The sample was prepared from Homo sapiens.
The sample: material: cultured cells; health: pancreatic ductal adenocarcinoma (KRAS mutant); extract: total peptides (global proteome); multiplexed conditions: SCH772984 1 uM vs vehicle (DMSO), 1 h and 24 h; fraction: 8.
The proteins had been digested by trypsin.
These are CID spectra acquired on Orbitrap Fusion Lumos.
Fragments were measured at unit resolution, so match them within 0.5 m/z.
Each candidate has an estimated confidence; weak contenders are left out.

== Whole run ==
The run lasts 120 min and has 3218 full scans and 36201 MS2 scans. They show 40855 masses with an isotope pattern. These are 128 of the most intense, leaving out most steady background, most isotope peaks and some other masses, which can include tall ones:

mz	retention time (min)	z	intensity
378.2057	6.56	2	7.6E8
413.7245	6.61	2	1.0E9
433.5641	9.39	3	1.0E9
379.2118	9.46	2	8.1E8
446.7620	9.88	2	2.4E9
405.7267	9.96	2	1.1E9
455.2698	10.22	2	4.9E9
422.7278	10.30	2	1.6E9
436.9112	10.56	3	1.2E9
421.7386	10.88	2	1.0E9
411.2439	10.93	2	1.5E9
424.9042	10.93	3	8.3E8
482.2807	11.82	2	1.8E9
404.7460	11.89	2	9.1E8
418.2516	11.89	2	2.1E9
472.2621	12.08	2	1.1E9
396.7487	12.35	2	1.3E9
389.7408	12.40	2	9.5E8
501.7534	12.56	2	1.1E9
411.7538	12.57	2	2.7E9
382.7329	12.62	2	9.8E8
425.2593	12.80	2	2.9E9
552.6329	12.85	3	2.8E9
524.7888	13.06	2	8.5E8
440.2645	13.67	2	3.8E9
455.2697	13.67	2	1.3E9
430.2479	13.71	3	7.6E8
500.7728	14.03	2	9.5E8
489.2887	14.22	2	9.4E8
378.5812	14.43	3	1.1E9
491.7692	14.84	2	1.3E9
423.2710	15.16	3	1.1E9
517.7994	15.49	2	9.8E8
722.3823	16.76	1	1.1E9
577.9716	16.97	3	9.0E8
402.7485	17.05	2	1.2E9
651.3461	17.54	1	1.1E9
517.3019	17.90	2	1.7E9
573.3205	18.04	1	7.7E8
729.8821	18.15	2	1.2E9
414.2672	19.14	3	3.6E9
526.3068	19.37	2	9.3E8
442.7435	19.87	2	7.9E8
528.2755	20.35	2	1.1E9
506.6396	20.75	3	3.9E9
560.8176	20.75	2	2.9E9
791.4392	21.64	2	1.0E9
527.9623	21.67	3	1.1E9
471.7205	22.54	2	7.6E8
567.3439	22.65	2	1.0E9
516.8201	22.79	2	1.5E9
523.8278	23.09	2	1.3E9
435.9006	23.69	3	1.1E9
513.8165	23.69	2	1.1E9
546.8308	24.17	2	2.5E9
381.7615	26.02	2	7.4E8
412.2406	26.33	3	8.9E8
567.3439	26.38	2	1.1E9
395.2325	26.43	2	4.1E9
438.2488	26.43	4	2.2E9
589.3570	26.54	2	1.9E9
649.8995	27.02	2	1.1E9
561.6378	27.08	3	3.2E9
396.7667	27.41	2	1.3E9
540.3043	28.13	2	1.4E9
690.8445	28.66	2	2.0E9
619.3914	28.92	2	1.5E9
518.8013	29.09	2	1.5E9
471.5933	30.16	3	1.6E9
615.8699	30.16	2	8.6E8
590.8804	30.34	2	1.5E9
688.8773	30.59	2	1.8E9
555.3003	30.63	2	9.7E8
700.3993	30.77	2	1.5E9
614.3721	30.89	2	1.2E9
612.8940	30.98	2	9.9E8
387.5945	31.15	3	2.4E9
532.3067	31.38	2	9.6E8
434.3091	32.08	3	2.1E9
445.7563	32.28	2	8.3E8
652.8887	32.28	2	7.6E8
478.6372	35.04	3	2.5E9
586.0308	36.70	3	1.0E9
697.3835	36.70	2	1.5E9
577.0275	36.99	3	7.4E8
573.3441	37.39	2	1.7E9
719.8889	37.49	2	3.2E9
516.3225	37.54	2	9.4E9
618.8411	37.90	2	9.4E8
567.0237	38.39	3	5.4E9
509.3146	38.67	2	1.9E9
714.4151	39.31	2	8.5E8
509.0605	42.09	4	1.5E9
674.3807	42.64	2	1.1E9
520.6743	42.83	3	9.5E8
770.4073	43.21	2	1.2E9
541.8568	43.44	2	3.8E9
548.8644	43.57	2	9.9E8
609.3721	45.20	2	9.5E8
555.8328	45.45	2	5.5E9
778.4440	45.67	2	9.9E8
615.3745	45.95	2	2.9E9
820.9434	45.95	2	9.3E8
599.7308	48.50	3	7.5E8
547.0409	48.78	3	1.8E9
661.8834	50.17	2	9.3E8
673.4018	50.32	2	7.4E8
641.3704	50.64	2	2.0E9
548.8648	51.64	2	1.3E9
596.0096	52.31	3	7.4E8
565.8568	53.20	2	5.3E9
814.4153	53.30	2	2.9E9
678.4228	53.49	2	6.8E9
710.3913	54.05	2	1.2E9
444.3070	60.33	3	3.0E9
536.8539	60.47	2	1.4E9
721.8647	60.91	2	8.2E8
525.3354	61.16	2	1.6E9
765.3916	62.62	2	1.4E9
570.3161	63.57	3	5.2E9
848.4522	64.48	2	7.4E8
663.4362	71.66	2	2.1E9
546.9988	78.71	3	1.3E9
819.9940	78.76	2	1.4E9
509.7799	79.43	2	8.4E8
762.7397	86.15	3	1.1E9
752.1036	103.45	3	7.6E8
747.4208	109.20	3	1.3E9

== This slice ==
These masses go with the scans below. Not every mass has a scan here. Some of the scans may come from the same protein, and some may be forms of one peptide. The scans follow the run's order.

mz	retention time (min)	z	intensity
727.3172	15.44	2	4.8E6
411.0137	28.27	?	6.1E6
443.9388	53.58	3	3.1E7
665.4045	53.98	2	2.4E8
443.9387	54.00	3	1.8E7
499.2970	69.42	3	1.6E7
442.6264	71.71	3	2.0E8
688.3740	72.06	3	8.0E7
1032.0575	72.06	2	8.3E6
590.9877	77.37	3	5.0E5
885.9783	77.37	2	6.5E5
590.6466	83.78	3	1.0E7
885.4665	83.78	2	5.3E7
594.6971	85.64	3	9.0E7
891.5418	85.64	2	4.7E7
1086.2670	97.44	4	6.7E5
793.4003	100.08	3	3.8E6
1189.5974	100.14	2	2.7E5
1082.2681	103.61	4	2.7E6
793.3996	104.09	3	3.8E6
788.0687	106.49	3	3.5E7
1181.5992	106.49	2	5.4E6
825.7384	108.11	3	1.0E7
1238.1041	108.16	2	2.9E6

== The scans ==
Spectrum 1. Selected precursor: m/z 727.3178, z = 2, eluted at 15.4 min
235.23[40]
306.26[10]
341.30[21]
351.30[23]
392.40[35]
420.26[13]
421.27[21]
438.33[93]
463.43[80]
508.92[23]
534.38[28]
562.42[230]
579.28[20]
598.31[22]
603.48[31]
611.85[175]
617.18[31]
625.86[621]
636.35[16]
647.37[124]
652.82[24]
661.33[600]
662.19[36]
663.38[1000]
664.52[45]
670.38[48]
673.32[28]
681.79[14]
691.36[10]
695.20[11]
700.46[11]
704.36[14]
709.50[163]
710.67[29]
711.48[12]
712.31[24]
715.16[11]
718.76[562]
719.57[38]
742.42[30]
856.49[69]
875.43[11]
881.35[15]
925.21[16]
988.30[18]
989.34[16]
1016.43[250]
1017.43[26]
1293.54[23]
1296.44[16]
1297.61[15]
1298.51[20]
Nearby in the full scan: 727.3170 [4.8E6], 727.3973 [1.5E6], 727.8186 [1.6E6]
Putative IDs:
* (tmtpro)-C(cam)NYNC(cam)PHAN (prob. 99%)
Peaks accounted for:
y3: 341.30
y4-NH3: 421.27
y4: 438.33
b2-NH3: 562.42
b2: 579.28
y5: 598.31
b7^2: 625.86
b8^2: 661.33
y6: 712.31
p-H2O^2: 718.76
b3: 742.42
b4: 856.49
b5: 1016.43
b5 iso1: 1017.43

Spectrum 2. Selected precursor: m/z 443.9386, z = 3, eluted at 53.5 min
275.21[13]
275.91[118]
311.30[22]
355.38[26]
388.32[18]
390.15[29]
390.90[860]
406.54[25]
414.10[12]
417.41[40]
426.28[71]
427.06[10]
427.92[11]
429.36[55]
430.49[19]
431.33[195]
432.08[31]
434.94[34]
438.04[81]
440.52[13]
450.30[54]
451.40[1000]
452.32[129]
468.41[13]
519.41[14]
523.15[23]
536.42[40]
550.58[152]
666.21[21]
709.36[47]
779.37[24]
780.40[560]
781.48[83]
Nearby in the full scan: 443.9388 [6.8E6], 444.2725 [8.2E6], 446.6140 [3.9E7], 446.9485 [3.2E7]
Putative IDs:
* (tmtpro)-FAADAVK(tmtpro) (prob. 99%)
Peaks accounted for:
y2^2: 275.91
y3^2: 311.30
b4^2: 355.38
b5^2: 390.90
p-H2O^3: 438.04
y1: 451.40
b2: 523.15
y2: 550.58
b4: 709.36
b5: 780.40
b5 iso1: 781.48

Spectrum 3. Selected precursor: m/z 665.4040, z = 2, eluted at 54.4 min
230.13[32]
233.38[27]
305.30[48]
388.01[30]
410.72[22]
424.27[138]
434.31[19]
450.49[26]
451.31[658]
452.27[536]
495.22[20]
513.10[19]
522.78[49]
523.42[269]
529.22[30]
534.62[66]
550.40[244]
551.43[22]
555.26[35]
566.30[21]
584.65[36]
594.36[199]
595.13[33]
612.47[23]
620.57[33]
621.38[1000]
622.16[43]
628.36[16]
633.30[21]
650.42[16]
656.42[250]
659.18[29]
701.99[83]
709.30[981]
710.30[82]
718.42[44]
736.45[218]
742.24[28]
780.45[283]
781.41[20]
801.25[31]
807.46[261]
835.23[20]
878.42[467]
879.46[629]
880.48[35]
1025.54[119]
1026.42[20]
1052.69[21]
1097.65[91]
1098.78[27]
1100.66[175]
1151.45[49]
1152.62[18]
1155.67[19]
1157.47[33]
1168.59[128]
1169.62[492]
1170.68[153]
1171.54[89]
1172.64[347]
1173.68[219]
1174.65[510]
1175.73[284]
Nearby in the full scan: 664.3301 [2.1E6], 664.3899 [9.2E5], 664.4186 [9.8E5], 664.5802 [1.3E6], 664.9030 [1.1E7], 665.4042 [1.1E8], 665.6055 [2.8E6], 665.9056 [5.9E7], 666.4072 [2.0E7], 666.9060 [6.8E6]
Same neutral mass as scan 2, at another charge. Shared peaks include scan 2's b2, b4, b5, y1 and y2.
Putative IDs:
* (tmtpro)-FAADAVK(tmtpro) (prob. 99%)
Peaks accounted for:
a1: 424.27
y1-NH3: 434.31
y1: 451.31
a2: 495.22
b2: 523.42
y2: 550.40
y2 iso1: 551.43
a3: 566.30
b3: 594.36
y3: 621.38
p-H2O^2: 656.42
b4: 709.30
b4 iso1: 710.30
y4-H2O: 718.42
y4: 736.45
b5: 780.45
b5 iso1: 781.41
y5: 807.46
y6: 878.42
b6: 879.46
b6 iso1: 880.48

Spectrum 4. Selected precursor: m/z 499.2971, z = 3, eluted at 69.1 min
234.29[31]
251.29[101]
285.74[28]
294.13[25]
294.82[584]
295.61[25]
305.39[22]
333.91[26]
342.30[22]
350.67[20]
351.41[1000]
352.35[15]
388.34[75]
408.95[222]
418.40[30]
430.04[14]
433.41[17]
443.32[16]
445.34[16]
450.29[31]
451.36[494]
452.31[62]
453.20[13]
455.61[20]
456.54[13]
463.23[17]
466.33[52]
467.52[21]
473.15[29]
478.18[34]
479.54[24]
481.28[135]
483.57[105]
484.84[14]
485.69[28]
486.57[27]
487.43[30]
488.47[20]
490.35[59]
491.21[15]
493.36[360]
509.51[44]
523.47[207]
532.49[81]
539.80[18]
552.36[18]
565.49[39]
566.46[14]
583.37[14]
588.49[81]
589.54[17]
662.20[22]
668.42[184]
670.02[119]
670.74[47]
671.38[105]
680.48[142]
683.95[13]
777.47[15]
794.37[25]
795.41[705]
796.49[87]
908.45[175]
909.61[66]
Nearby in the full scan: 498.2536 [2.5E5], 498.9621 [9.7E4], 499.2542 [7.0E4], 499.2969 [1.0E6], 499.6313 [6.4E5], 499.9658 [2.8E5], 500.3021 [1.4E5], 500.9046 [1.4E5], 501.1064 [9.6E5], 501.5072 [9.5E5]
Putative IDs:
* (tmtpro)-LFN(deam)DIHK(tmtpro) (prob. 99%)
Peaks accounted for:
y2^2: 294.82
y3^2: 351.41
y4^2: 408.95
b1: 418.40
y1: 451.36
y1 iso1: 452.31
y5^2: 466.33
p-H2O^3: 493.36
b6^2: 523.47
b2: 565.49
b2 iso1: 566.46
y2: 588.49
y2 iso1: 589.54
b3: 680.48
b4: 795.41
b4 iso1: 796.49
b5: 908.45
b5 iso1: 909.61

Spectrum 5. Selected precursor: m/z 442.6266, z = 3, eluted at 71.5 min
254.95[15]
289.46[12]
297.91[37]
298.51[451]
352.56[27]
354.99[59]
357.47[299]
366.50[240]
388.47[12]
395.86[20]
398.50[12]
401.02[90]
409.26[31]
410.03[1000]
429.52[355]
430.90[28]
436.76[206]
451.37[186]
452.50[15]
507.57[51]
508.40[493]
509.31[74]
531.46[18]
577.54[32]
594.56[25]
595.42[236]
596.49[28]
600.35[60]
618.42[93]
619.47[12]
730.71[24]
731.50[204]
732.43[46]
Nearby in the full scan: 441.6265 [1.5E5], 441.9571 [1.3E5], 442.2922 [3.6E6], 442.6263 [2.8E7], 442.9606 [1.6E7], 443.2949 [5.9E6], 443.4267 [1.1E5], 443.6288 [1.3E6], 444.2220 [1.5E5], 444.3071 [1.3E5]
Putative IDs:
* (tmtpro)-LLSLSGK(tmtpro) (prob. 50%)
* (tmtpro)-LLSISGK(tmtpro) (prob. 40%)
* (tmtpro)-ILSLSGK(tmtpro) (prob. 5%)
* (tmtpro)-LISISGK(tmtpro) (prob. 5%)
Fragments explained for the first candidate:
y3^2: 298.51
y4^2: 354.99
b4-H2O^2: 357.47
b4^2: 366.50
b5-H2O^2: 401.02
b5^2: 410.03
b6-H2O^2: 429.52
p-H2O^3: 436.76
y1: 451.37
y1 iso1: 452.50
y2: 508.40
y2 iso1: 509.31
b2: 531.46
y3: 595.42
y3 iso1: 596.49
b3-H2O: 600.35
b3: 618.42
b3 iso1: 619.47
b4: 731.50
b4 iso1: 732.43

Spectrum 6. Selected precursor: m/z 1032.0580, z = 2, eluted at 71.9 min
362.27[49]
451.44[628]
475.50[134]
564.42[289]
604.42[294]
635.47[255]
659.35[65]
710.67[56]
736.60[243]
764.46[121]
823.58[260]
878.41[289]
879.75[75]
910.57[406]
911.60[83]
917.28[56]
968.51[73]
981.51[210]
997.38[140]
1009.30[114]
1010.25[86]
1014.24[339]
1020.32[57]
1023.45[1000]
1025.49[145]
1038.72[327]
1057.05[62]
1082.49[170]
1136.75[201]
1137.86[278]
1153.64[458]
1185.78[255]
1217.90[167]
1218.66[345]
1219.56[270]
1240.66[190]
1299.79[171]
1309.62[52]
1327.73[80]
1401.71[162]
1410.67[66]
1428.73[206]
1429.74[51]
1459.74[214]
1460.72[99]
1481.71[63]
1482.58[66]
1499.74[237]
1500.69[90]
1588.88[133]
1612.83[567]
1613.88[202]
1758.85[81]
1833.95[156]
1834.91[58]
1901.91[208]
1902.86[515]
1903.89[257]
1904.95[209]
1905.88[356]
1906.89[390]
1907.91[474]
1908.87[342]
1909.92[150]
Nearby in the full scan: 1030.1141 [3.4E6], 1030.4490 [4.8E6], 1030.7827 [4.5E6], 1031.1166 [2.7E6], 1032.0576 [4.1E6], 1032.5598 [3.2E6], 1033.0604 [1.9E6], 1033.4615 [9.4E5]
Putative IDs:
* (tmtpro)-GLEC(cam)NFGASSTALK(tmtpro) (prob. 99%)
Peaks accounted for:
b1: 362.27
y1: 451.44
b2: 475.50
y2: 564.42
b3: 604.42
y3: 635.47
y4: 736.60
b4: 764.46
y5: 823.58
b5: 878.41
y6: 910.57
y6 iso1: 911.60
y7: 981.51
p-H2O^2: 1023.45
b6: 1025.49
y8: 1038.72
b7: 1082.49
b8: 1153.64
y9: 1185.78
b9: 1240.66
y10: 1299.79
b10-H2O: 1309.62
b10: 1327.73
b11-H2O: 1410.67
b11: 1428.73
b11 iso1: 1429.74
y11: 1459.74
y11 iso1: 1460.72
b12-H2O: 1481.71
b12: 1499.74
b12 iso1: 1500.69
y12: 1588.88
b13: 1612.83
b13 iso1: 1613.88

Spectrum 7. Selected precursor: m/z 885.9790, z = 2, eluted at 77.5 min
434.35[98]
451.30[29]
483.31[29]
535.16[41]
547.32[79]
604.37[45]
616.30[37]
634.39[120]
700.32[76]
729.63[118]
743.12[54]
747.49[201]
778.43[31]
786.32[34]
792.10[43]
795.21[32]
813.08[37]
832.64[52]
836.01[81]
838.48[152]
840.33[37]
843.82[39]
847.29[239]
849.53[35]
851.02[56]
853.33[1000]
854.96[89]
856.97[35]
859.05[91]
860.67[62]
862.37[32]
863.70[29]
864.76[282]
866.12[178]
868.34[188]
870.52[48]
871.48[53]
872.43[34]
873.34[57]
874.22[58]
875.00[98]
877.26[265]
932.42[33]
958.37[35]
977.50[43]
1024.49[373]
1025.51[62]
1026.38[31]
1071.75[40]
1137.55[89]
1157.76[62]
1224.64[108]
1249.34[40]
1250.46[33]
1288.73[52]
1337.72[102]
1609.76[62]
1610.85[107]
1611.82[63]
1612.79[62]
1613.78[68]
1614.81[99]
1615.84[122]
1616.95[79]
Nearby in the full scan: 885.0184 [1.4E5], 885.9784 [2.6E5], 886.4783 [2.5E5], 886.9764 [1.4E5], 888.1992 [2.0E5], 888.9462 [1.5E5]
Putative IDs:
* (tmtpro)-ELSLPNLGC(cam)PNPR (prob. 99%)
Peaks accounted for:
b1: 434.35
y4: 483.31
b2: 547.32
b3-H2O: 616.30
b3: 634.39
y6: 700.32
b4: 747.49
p-H2O^2: 877.26
y9: 1024.49
y9 iso1: 1025.51
b7: 1071.75
y10: 1137.55
y11: 1224.64
b9: 1288.73
y12: 1337.72

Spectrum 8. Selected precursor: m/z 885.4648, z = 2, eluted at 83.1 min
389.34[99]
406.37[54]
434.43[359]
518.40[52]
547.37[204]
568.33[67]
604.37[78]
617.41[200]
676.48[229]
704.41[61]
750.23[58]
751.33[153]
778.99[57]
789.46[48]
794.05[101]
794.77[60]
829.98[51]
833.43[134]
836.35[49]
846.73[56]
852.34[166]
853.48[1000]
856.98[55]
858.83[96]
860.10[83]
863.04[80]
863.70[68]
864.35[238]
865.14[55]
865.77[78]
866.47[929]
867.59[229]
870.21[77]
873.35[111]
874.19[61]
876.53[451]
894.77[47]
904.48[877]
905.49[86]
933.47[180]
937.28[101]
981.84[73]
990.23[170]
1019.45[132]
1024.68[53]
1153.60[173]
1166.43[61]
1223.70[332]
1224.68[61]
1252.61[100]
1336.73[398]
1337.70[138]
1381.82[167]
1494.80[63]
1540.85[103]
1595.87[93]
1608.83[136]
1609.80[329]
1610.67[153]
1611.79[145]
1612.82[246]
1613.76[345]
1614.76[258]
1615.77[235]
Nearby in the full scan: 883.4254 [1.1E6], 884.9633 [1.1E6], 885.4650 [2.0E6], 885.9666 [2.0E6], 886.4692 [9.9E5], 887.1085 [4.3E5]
Putative IDs:
* (tmtpro)-ELGFDASEVELTR (prob. 99%)
Peaks accounted for:
y3: 389.34
a1: 406.37
b1: 434.43
y4: 518.40
b2: 547.37
b3: 604.37
y5: 617.41
b4: 751.33
y7: 833.43
b5: 866.47
b5 iso1: 867.59
p-H2O^2: 876.53
y8: 904.48
y8 iso1: 905.49
y9: 1019.45
b7: 1024.68
b8: 1153.60
y11: 1223.70
b9: 1252.61
y12: 1336.73
y12 iso1: 1337.70
b10: 1381.82
b11: 1494.80
b12: 1595.87

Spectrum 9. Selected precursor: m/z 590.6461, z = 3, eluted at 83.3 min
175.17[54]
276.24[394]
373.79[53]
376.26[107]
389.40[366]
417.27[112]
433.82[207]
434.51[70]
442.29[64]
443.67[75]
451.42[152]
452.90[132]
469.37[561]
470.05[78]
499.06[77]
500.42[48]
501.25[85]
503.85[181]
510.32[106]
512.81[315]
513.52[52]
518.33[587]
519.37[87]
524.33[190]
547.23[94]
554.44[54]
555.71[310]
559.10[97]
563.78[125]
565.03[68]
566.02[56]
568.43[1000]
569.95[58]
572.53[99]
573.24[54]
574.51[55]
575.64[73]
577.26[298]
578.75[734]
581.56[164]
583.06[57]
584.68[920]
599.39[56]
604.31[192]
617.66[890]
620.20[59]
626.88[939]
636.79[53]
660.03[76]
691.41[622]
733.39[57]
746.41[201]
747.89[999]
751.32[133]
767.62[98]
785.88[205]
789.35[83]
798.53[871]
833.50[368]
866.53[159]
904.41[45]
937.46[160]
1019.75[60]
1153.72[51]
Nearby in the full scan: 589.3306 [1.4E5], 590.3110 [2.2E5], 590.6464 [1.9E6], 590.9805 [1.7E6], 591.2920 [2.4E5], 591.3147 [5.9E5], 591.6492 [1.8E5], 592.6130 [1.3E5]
The same neutral mass as scan 8, in a different charge state and at about the same time. Recurring here: that scan's b3, b4, b5, b8, y3, y4, y7 and y8.
Putative IDs:
* (tmtpro)-ELGFDASEVELTR (prob. 99%)
Peaks accounted for:
y1: 175.17
y2: 276.24
y6^2: 373.79
b4^2: 376.26
y3: 389.40
y7^2: 417.27
b5^2: 433.82
y8^2: 452.90
b6^2: 469.37
y4-H2O: 500.42
y4-NH3 or y9-H2O^2: 501.25
b7-H2O^2: 503.85
y9^2: 510.32
b7^2: 512.81
y4: 518.33
b2: 547.23
b8-H2O^2: 568.43
b8^2: 577.26
p-H2O^3: 584.68
y5-H2O: 599.39
b3: 604.31
y5 or b9-H2O^2: 617.66
b9^2: 626.88
y12-H2O^2: 660.03
b10^2: 691.41
b4-H2O: 733.39
y6: 746.41
b11^2: 747.89
b4: 751.32
b12-H2O^2: 789.35
b12^2: 798.53
y7: 833.50
b5: 866.53
y8: 904.41
b6: 937.46
b8: 1153.72

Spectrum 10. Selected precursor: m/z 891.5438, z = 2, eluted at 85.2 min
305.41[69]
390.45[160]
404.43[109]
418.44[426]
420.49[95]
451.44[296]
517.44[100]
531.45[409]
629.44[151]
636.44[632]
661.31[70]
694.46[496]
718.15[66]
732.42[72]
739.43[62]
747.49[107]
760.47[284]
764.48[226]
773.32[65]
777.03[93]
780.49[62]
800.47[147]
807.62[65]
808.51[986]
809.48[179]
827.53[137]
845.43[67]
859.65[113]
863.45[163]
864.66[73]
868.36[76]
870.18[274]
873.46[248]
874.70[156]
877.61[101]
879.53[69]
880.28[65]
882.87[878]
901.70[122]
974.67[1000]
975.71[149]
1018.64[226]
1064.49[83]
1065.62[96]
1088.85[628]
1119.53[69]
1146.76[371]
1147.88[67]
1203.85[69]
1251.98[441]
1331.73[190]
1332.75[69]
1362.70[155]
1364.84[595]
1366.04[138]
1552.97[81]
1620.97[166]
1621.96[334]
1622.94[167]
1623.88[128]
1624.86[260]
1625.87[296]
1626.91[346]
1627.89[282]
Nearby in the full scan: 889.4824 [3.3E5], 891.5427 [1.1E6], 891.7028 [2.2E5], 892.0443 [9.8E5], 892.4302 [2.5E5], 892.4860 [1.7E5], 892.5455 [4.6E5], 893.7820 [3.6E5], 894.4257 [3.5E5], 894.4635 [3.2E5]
Putative IDs:
* (tmtpro)-ILYNPLQGQK(tmtpro) (prob. 99%)
Peaks accounted for:
a1: 390.45
b1: 418.44
y1: 451.44
b2: 531.45
y3: 636.44
b3: 694.46
y4-NH3: 747.49
y4: 764.48
a4: 780.49
b4: 808.51
b4 iso1: 809.48
y5: 877.61
p-H2O^2: 882.87
y6: 974.67
y6 iso1: 975.71
b6: 1018.64
y7: 1088.85
b7: 1146.76
b7 iso1: 1147.88
b8: 1203.85
y8: 1251.98
b9: 1331.73
b9 iso1: 1332.75
y9: 1364.84

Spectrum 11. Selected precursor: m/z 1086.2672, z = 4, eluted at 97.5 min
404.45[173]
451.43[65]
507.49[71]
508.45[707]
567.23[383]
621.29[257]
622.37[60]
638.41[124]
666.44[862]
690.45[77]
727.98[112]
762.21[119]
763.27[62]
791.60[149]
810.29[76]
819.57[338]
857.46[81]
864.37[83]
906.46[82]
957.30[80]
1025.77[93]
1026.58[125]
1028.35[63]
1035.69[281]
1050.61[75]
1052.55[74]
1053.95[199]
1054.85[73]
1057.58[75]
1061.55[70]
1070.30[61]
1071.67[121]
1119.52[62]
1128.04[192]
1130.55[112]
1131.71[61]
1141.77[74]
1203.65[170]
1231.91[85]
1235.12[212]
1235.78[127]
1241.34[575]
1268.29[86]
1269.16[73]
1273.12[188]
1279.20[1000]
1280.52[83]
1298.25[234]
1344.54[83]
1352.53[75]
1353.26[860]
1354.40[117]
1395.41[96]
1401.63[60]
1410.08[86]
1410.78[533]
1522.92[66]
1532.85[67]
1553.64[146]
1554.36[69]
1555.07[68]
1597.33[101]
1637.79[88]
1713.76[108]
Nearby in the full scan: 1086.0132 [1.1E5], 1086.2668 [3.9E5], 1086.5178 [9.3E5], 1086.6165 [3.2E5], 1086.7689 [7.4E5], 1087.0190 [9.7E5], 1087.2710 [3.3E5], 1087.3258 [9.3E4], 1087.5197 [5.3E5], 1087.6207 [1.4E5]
Putative IDs:
* (tmtpro)-VTGQC(cam)C(cam)EEWVC(cam)DEDSIK(tmtpro)DPM(ox)EDQDGLLGK(tmtpro) (prob. 99%)
Peaks accounted for:
b1: 404.45
y1: 451.43
y2: 508.45
y3: 621.29
y3 iso1: 622.37
b4: 690.45
b9^2: 727.98
y11^2: 762.21
y5: 791.60
y12^2: 819.57
b11^2: 857.46
y6: 906.46
y21^3: 1025.77
y13^2: 1035.69
b15-H2O^2: 1071.67
b16-H2O^2: 1128.04
b17-H2O^2 or b17-NH3^2: 1344.54
b17^2: 1353.26
y19^2: 1395.41
b18-H2O^2: 1401.63
b18^2: 1410.78
y11: 1522.92
b20^2: 1532.85
b10: 1553.64
b21^2: 1597.33
y12: 1637.79
b11: 1713.76

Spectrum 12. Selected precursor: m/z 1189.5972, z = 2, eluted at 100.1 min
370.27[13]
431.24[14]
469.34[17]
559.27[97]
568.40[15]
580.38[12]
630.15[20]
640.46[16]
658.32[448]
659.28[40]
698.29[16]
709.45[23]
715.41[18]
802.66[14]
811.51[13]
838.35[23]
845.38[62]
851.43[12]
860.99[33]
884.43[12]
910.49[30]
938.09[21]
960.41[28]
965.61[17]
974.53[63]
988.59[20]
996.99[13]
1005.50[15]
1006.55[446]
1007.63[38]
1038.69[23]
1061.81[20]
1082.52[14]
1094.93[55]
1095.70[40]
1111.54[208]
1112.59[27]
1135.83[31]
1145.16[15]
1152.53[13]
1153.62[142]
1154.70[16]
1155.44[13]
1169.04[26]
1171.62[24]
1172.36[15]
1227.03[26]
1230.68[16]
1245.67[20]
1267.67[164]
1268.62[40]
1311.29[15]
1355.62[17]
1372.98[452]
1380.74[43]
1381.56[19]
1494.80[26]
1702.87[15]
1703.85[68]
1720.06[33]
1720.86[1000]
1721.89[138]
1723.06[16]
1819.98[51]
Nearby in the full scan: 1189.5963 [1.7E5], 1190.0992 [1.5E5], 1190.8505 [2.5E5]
Putative IDs:
* (ac)-M(ox)LQQVPENINFPAEEEK(tmtpro) (prob. 99%)
Peaks accounted for:
b3: 431.24
b4: 559.27
y2: 580.38
b5: 658.32
b5 iso1: 659.28
y3: 709.45
y4: 838.35
y12^2: 860.99
b7: 884.43
y13^2: 910.49
y14^2: 974.53
y6-H2O: 988.59
y6: 1006.55
y6 iso1: 1007.63
y15^2: 1038.69
b9: 1111.54
b9 iso1: 1112.59
y7: 1153.62
y7 iso1: 1154.70
y8: 1267.67
y8 iso1: 1268.62
y9: 1380.74
y9 iso1: 1381.56
y10: 1494.80
y12-H2O: 1702.87
y12-NH3: 1703.85
y12: 1720.86
y12 iso1: 1721.89
y13: 1819.98

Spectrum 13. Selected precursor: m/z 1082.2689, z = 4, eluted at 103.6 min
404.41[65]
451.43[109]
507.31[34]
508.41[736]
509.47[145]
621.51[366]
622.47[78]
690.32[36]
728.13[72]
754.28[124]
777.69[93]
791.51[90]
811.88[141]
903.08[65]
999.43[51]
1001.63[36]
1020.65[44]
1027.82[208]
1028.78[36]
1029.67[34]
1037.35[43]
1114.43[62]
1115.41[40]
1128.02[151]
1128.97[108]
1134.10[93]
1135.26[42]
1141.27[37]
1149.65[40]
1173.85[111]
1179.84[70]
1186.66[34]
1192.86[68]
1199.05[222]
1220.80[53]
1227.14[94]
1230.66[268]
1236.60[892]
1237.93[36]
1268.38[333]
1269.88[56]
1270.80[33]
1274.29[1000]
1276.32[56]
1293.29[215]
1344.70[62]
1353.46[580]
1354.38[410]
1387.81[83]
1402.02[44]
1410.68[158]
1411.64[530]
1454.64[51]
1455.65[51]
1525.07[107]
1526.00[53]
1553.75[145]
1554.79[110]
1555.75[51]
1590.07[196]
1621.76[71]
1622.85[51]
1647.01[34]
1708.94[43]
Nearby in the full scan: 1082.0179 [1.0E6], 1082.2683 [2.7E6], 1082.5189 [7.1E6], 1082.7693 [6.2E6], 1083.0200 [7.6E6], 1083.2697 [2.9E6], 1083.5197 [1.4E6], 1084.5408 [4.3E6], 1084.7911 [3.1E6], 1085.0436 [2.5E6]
Compared with scan 11, this peptide measures about 15.99 Da lighter. Shared peaks include scan 11's b4, b10, b17^2, b18^2, y1, y2, y3 and y5. Shifted by that mass, divided by the ion's charge: that scan's b20^2 to 1525.07, y11^2 to 754.28, y12 to 1621.76, y12^2 to 811.88, y13^2 to 1027.82.
Putative IDs:
* (tmtpro)-VTGQC(cam)C(cam)EEWVC(cam)DEDSIK(tmtpro)DPMEDQDGLLGK(tmtpro) (prob. 99%)
Peaks accounted for:
b1: 404.41
y1: 451.43
y2: 508.41
y2 iso1: 509.47
y3: 621.51
y3 iso1: 622.47
b4: 690.32
y11^2: 754.28
b10^2: 777.69
y5: 791.51
y12^2: 811.88
y13^2: 1027.82
y15^2 or b16-H2O^2: 1128.02
y8: 1149.65
b17^2: 1353.46
b18^2: 1410.68
b9: 1454.64
b9 iso1: 1455.65
b20^2: 1525.07
b10: 1553.75
b10 iso1: 1554.79
y12: 1621.76
y12 iso1: 1622.85
b22^2: 1647.01

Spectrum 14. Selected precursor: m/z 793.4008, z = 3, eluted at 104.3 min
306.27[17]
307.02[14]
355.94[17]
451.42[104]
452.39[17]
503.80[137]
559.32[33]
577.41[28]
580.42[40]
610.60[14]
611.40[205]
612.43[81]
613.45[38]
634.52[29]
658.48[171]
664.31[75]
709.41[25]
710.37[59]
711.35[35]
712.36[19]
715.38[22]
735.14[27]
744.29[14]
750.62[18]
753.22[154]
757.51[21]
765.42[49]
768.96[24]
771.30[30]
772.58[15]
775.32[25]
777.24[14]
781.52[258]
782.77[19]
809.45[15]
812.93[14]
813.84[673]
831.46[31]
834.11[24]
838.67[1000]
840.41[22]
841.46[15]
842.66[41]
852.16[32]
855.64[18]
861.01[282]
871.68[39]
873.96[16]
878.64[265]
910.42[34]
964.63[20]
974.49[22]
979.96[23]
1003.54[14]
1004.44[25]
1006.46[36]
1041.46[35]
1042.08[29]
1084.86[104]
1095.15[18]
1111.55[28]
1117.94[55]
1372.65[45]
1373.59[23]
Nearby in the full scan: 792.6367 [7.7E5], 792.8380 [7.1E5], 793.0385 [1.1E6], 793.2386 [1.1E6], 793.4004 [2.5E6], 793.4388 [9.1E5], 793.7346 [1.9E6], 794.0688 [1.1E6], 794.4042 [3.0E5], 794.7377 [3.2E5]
The same neutral mass as scan 12, in a different charge state, but 4 min later. The peaks in common include that scan's b9, y2, y3, y4, y6, y12^2, y13^2 and y14^2.
Putative IDs:
* (ac)-M(ox)LQQVPENINFPAEEEK(tmtpro) (prob. 99%)
Peaks accounted for:
y1: 451.42
y1 iso1: 452.39
y6^2: 503.80
b4: 559.32
y7^2: 577.41
y2: 580.42
y8^2: 634.52
b5: 658.48
y3: 709.41
y4: 838.67
y12-H2O^2: 852.16
y12^2: 861.01
y13^2: 910.42
y14^2: 974.49
y6: 1006.46
b9: 1111.55
b11: 1372.65
b11 iso1: 1373.59

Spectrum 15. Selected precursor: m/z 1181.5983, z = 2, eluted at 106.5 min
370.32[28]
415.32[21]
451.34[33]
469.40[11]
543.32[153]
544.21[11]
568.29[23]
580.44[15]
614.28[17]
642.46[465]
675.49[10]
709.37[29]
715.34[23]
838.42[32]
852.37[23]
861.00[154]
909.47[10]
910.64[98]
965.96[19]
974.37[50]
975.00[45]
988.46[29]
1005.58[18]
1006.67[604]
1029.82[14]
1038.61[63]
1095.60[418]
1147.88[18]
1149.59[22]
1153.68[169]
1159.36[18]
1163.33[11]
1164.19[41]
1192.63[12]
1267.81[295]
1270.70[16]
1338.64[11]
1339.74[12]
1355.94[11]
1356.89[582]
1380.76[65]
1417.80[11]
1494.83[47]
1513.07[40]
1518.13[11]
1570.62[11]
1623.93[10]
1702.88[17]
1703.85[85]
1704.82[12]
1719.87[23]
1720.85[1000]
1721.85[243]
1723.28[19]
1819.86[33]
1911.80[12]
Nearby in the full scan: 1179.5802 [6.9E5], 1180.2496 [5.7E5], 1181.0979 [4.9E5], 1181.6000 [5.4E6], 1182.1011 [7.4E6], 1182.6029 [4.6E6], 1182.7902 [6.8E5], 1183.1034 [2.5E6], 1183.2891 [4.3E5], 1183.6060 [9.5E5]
Relative to scan 12, this peptide measures about 16.00 Da lighter. Shared peaks include that scan's y9, y10, y12, y12^2, y13, y13^2, y14^2 and y15^2. Shifted by that mass: that scan's b3 to 415.32, b4 to 543.32, b5 to 642.46, b9 to 1095.60.
Putative IDs:
* (ac)-MLQQVPENINFPAEEEK(tmtpro) (prob. 99%)
Peaks accounted for:
b3: 415.32
y1: 451.34
b4: 543.32
b4 iso1: 544.21
y2: 580.44
b5: 642.46
y3: 709.37
y4: 838.42
y12^2: 861.00
y13^2: 910.64
y14^2: 974.37
y6-H2O: 988.46
y6: 1006.67
y15^2: 1038.61
b9: 1095.60
y7: 1153.68
y8: 1267.81
b11: 1356.89
y9: 1380.76
y10: 1494.83
y12-NH3: 1703.85
y12-NH3 iso1: 1704.82
y12: 1720.85
y12 iso1: 1721.85
y13: 1819.86

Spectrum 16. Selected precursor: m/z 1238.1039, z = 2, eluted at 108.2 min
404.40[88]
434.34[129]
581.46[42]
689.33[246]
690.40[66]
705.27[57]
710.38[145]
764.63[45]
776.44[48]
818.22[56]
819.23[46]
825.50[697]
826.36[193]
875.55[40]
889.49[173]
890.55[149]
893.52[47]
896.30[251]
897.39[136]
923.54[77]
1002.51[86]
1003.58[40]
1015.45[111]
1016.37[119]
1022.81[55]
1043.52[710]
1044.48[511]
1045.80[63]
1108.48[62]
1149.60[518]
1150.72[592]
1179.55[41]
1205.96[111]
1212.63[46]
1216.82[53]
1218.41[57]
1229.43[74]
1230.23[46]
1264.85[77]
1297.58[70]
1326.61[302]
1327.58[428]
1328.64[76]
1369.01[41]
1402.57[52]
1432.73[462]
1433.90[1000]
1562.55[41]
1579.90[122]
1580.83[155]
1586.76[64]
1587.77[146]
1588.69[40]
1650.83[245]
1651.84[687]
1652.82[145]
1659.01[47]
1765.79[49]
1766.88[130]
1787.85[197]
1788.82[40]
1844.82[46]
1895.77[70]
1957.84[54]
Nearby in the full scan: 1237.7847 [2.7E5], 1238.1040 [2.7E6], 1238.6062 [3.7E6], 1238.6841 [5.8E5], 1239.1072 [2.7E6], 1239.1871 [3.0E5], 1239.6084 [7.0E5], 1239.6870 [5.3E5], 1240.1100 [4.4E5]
Putative IDs:
* (tmtpro)-EFEDAFPADFIAEGIDQTR (prob. 99%)
Peaks accounted for:
y3: 404.40
b1: 434.34
b2: 581.46
y6: 689.33
y6 iso1: 690.40
b3: 710.38
b4: 825.50
b4 iso1: 826.36
y8: 889.49
b5: 896.30
b5 iso1: 897.39
y9: 1002.51
y9 iso1: 1003.58
a6: 1015.45
b6: 1043.52
b6 iso1: 1044.48
y10: 1149.60
b9: 1326.61
y13: 1432.73
y14: 1579.90
b11: 1586.76
y15: 1650.83
y16: 1765.79

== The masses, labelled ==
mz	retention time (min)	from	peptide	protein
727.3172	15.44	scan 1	(tmtpro)-C(cam)NYNC(cam)PHAN	CCN1
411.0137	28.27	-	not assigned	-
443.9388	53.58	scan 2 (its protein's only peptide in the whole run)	(tmtpro)-FAADAVK(tmtpro)	TALDO1 (rests on one peptide)
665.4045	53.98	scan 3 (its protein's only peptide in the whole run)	(tmtpro)-FAADAVK(tmtpro)	TALDO1 (rests on one peptide)
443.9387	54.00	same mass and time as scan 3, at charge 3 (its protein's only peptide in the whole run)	(tmtpro)-FAADAVK(tmtpro)	TALDO1 (rests on one peptide)
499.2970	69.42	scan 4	(tmtpro)-LFN(deam)DIHK(tmtpro)	CCN1
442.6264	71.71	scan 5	(tmtpro)-LLSLSGK(tmtpro) (I or L uncertain)	IARS1 (or a close relative)
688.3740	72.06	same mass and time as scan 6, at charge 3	(tmtpro)-GLEC(cam)NFGASSTALK(tmtpro)	CCN1
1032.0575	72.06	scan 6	(tmtpro)-GLEC(cam)NFGASSTALK(tmtpro)	CCN1
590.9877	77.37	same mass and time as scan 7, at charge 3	(tmtpro)-ELSLPNLGC(cam)PNPR	CCN1
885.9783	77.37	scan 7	(tmtpro)-ELSLPNLGC(cam)PNPR	CCN1
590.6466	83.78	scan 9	(tmtpro)-ELGFDASEVELTR	CCN1
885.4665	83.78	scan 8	(tmtpro)-ELGFDASEVELTR	CCN1
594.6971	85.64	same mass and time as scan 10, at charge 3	(tmtpro)-ILYNPLQGQK(tmtpro)	CCN1
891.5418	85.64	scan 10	(tmtpro)-ILYNPLQGQK(tmtpro)	CCN1
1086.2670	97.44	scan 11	(tmtpro)-VTGQC(cam)C(cam)EEWVC(cam)DEDSIK(tmtpro)DPM(ox)EDQDGLLGK(tmtpro)	CCN1
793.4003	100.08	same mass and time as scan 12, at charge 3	(ac)-M(ox)LQQVPENINFPAEEEK(tmtpro)	IARS1
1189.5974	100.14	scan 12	(ac)-M(ox)LQQVPENINFPAEEEK(tmtpro)	IARS1
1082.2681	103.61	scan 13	(tmtpro)-VTGQC(cam)C(cam)EEWVC(cam)DEDSIK(tmtpro)DPMEDQDGLLGK(tmtpro)	CCN1
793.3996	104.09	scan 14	(ac)-M(ox)LQQVPENINFPAEEEK(tmtpro)	IARS1
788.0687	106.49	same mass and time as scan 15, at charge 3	(ac)-MLQQVPENINFPAEEEK(tmtpro)	IARS1
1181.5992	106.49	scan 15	(ac)-MLQQVPENINFPAEEEK(tmtpro)	IARS1
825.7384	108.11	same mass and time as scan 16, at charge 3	(tmtpro)-EFEDAFPADFIAEGIDQTR	IARS1
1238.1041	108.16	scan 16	(tmtpro)-EFEDAFPADFIAEGIDQTR	IARS1

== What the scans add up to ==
- Scans 1, 4, 6, 7, 8, 9, 10, 11 and 13: 7 peptides of CCN family member 1 (CCN1, O00622). These scans cover residues 75-88, 137-149, 153-194, 219-228, 355-363 and 372-378 of its 381 residues.
- Scans 5, 12, 14, 15 and 16: 3 peptides of Isoleucine--tRNA ligase, cytoplasmic (IARS1, P41252). These scans cover residues 1-17, 547-565 and 1144-1150 of its 1262 residues. 1 of the peptides could also come from a close relative.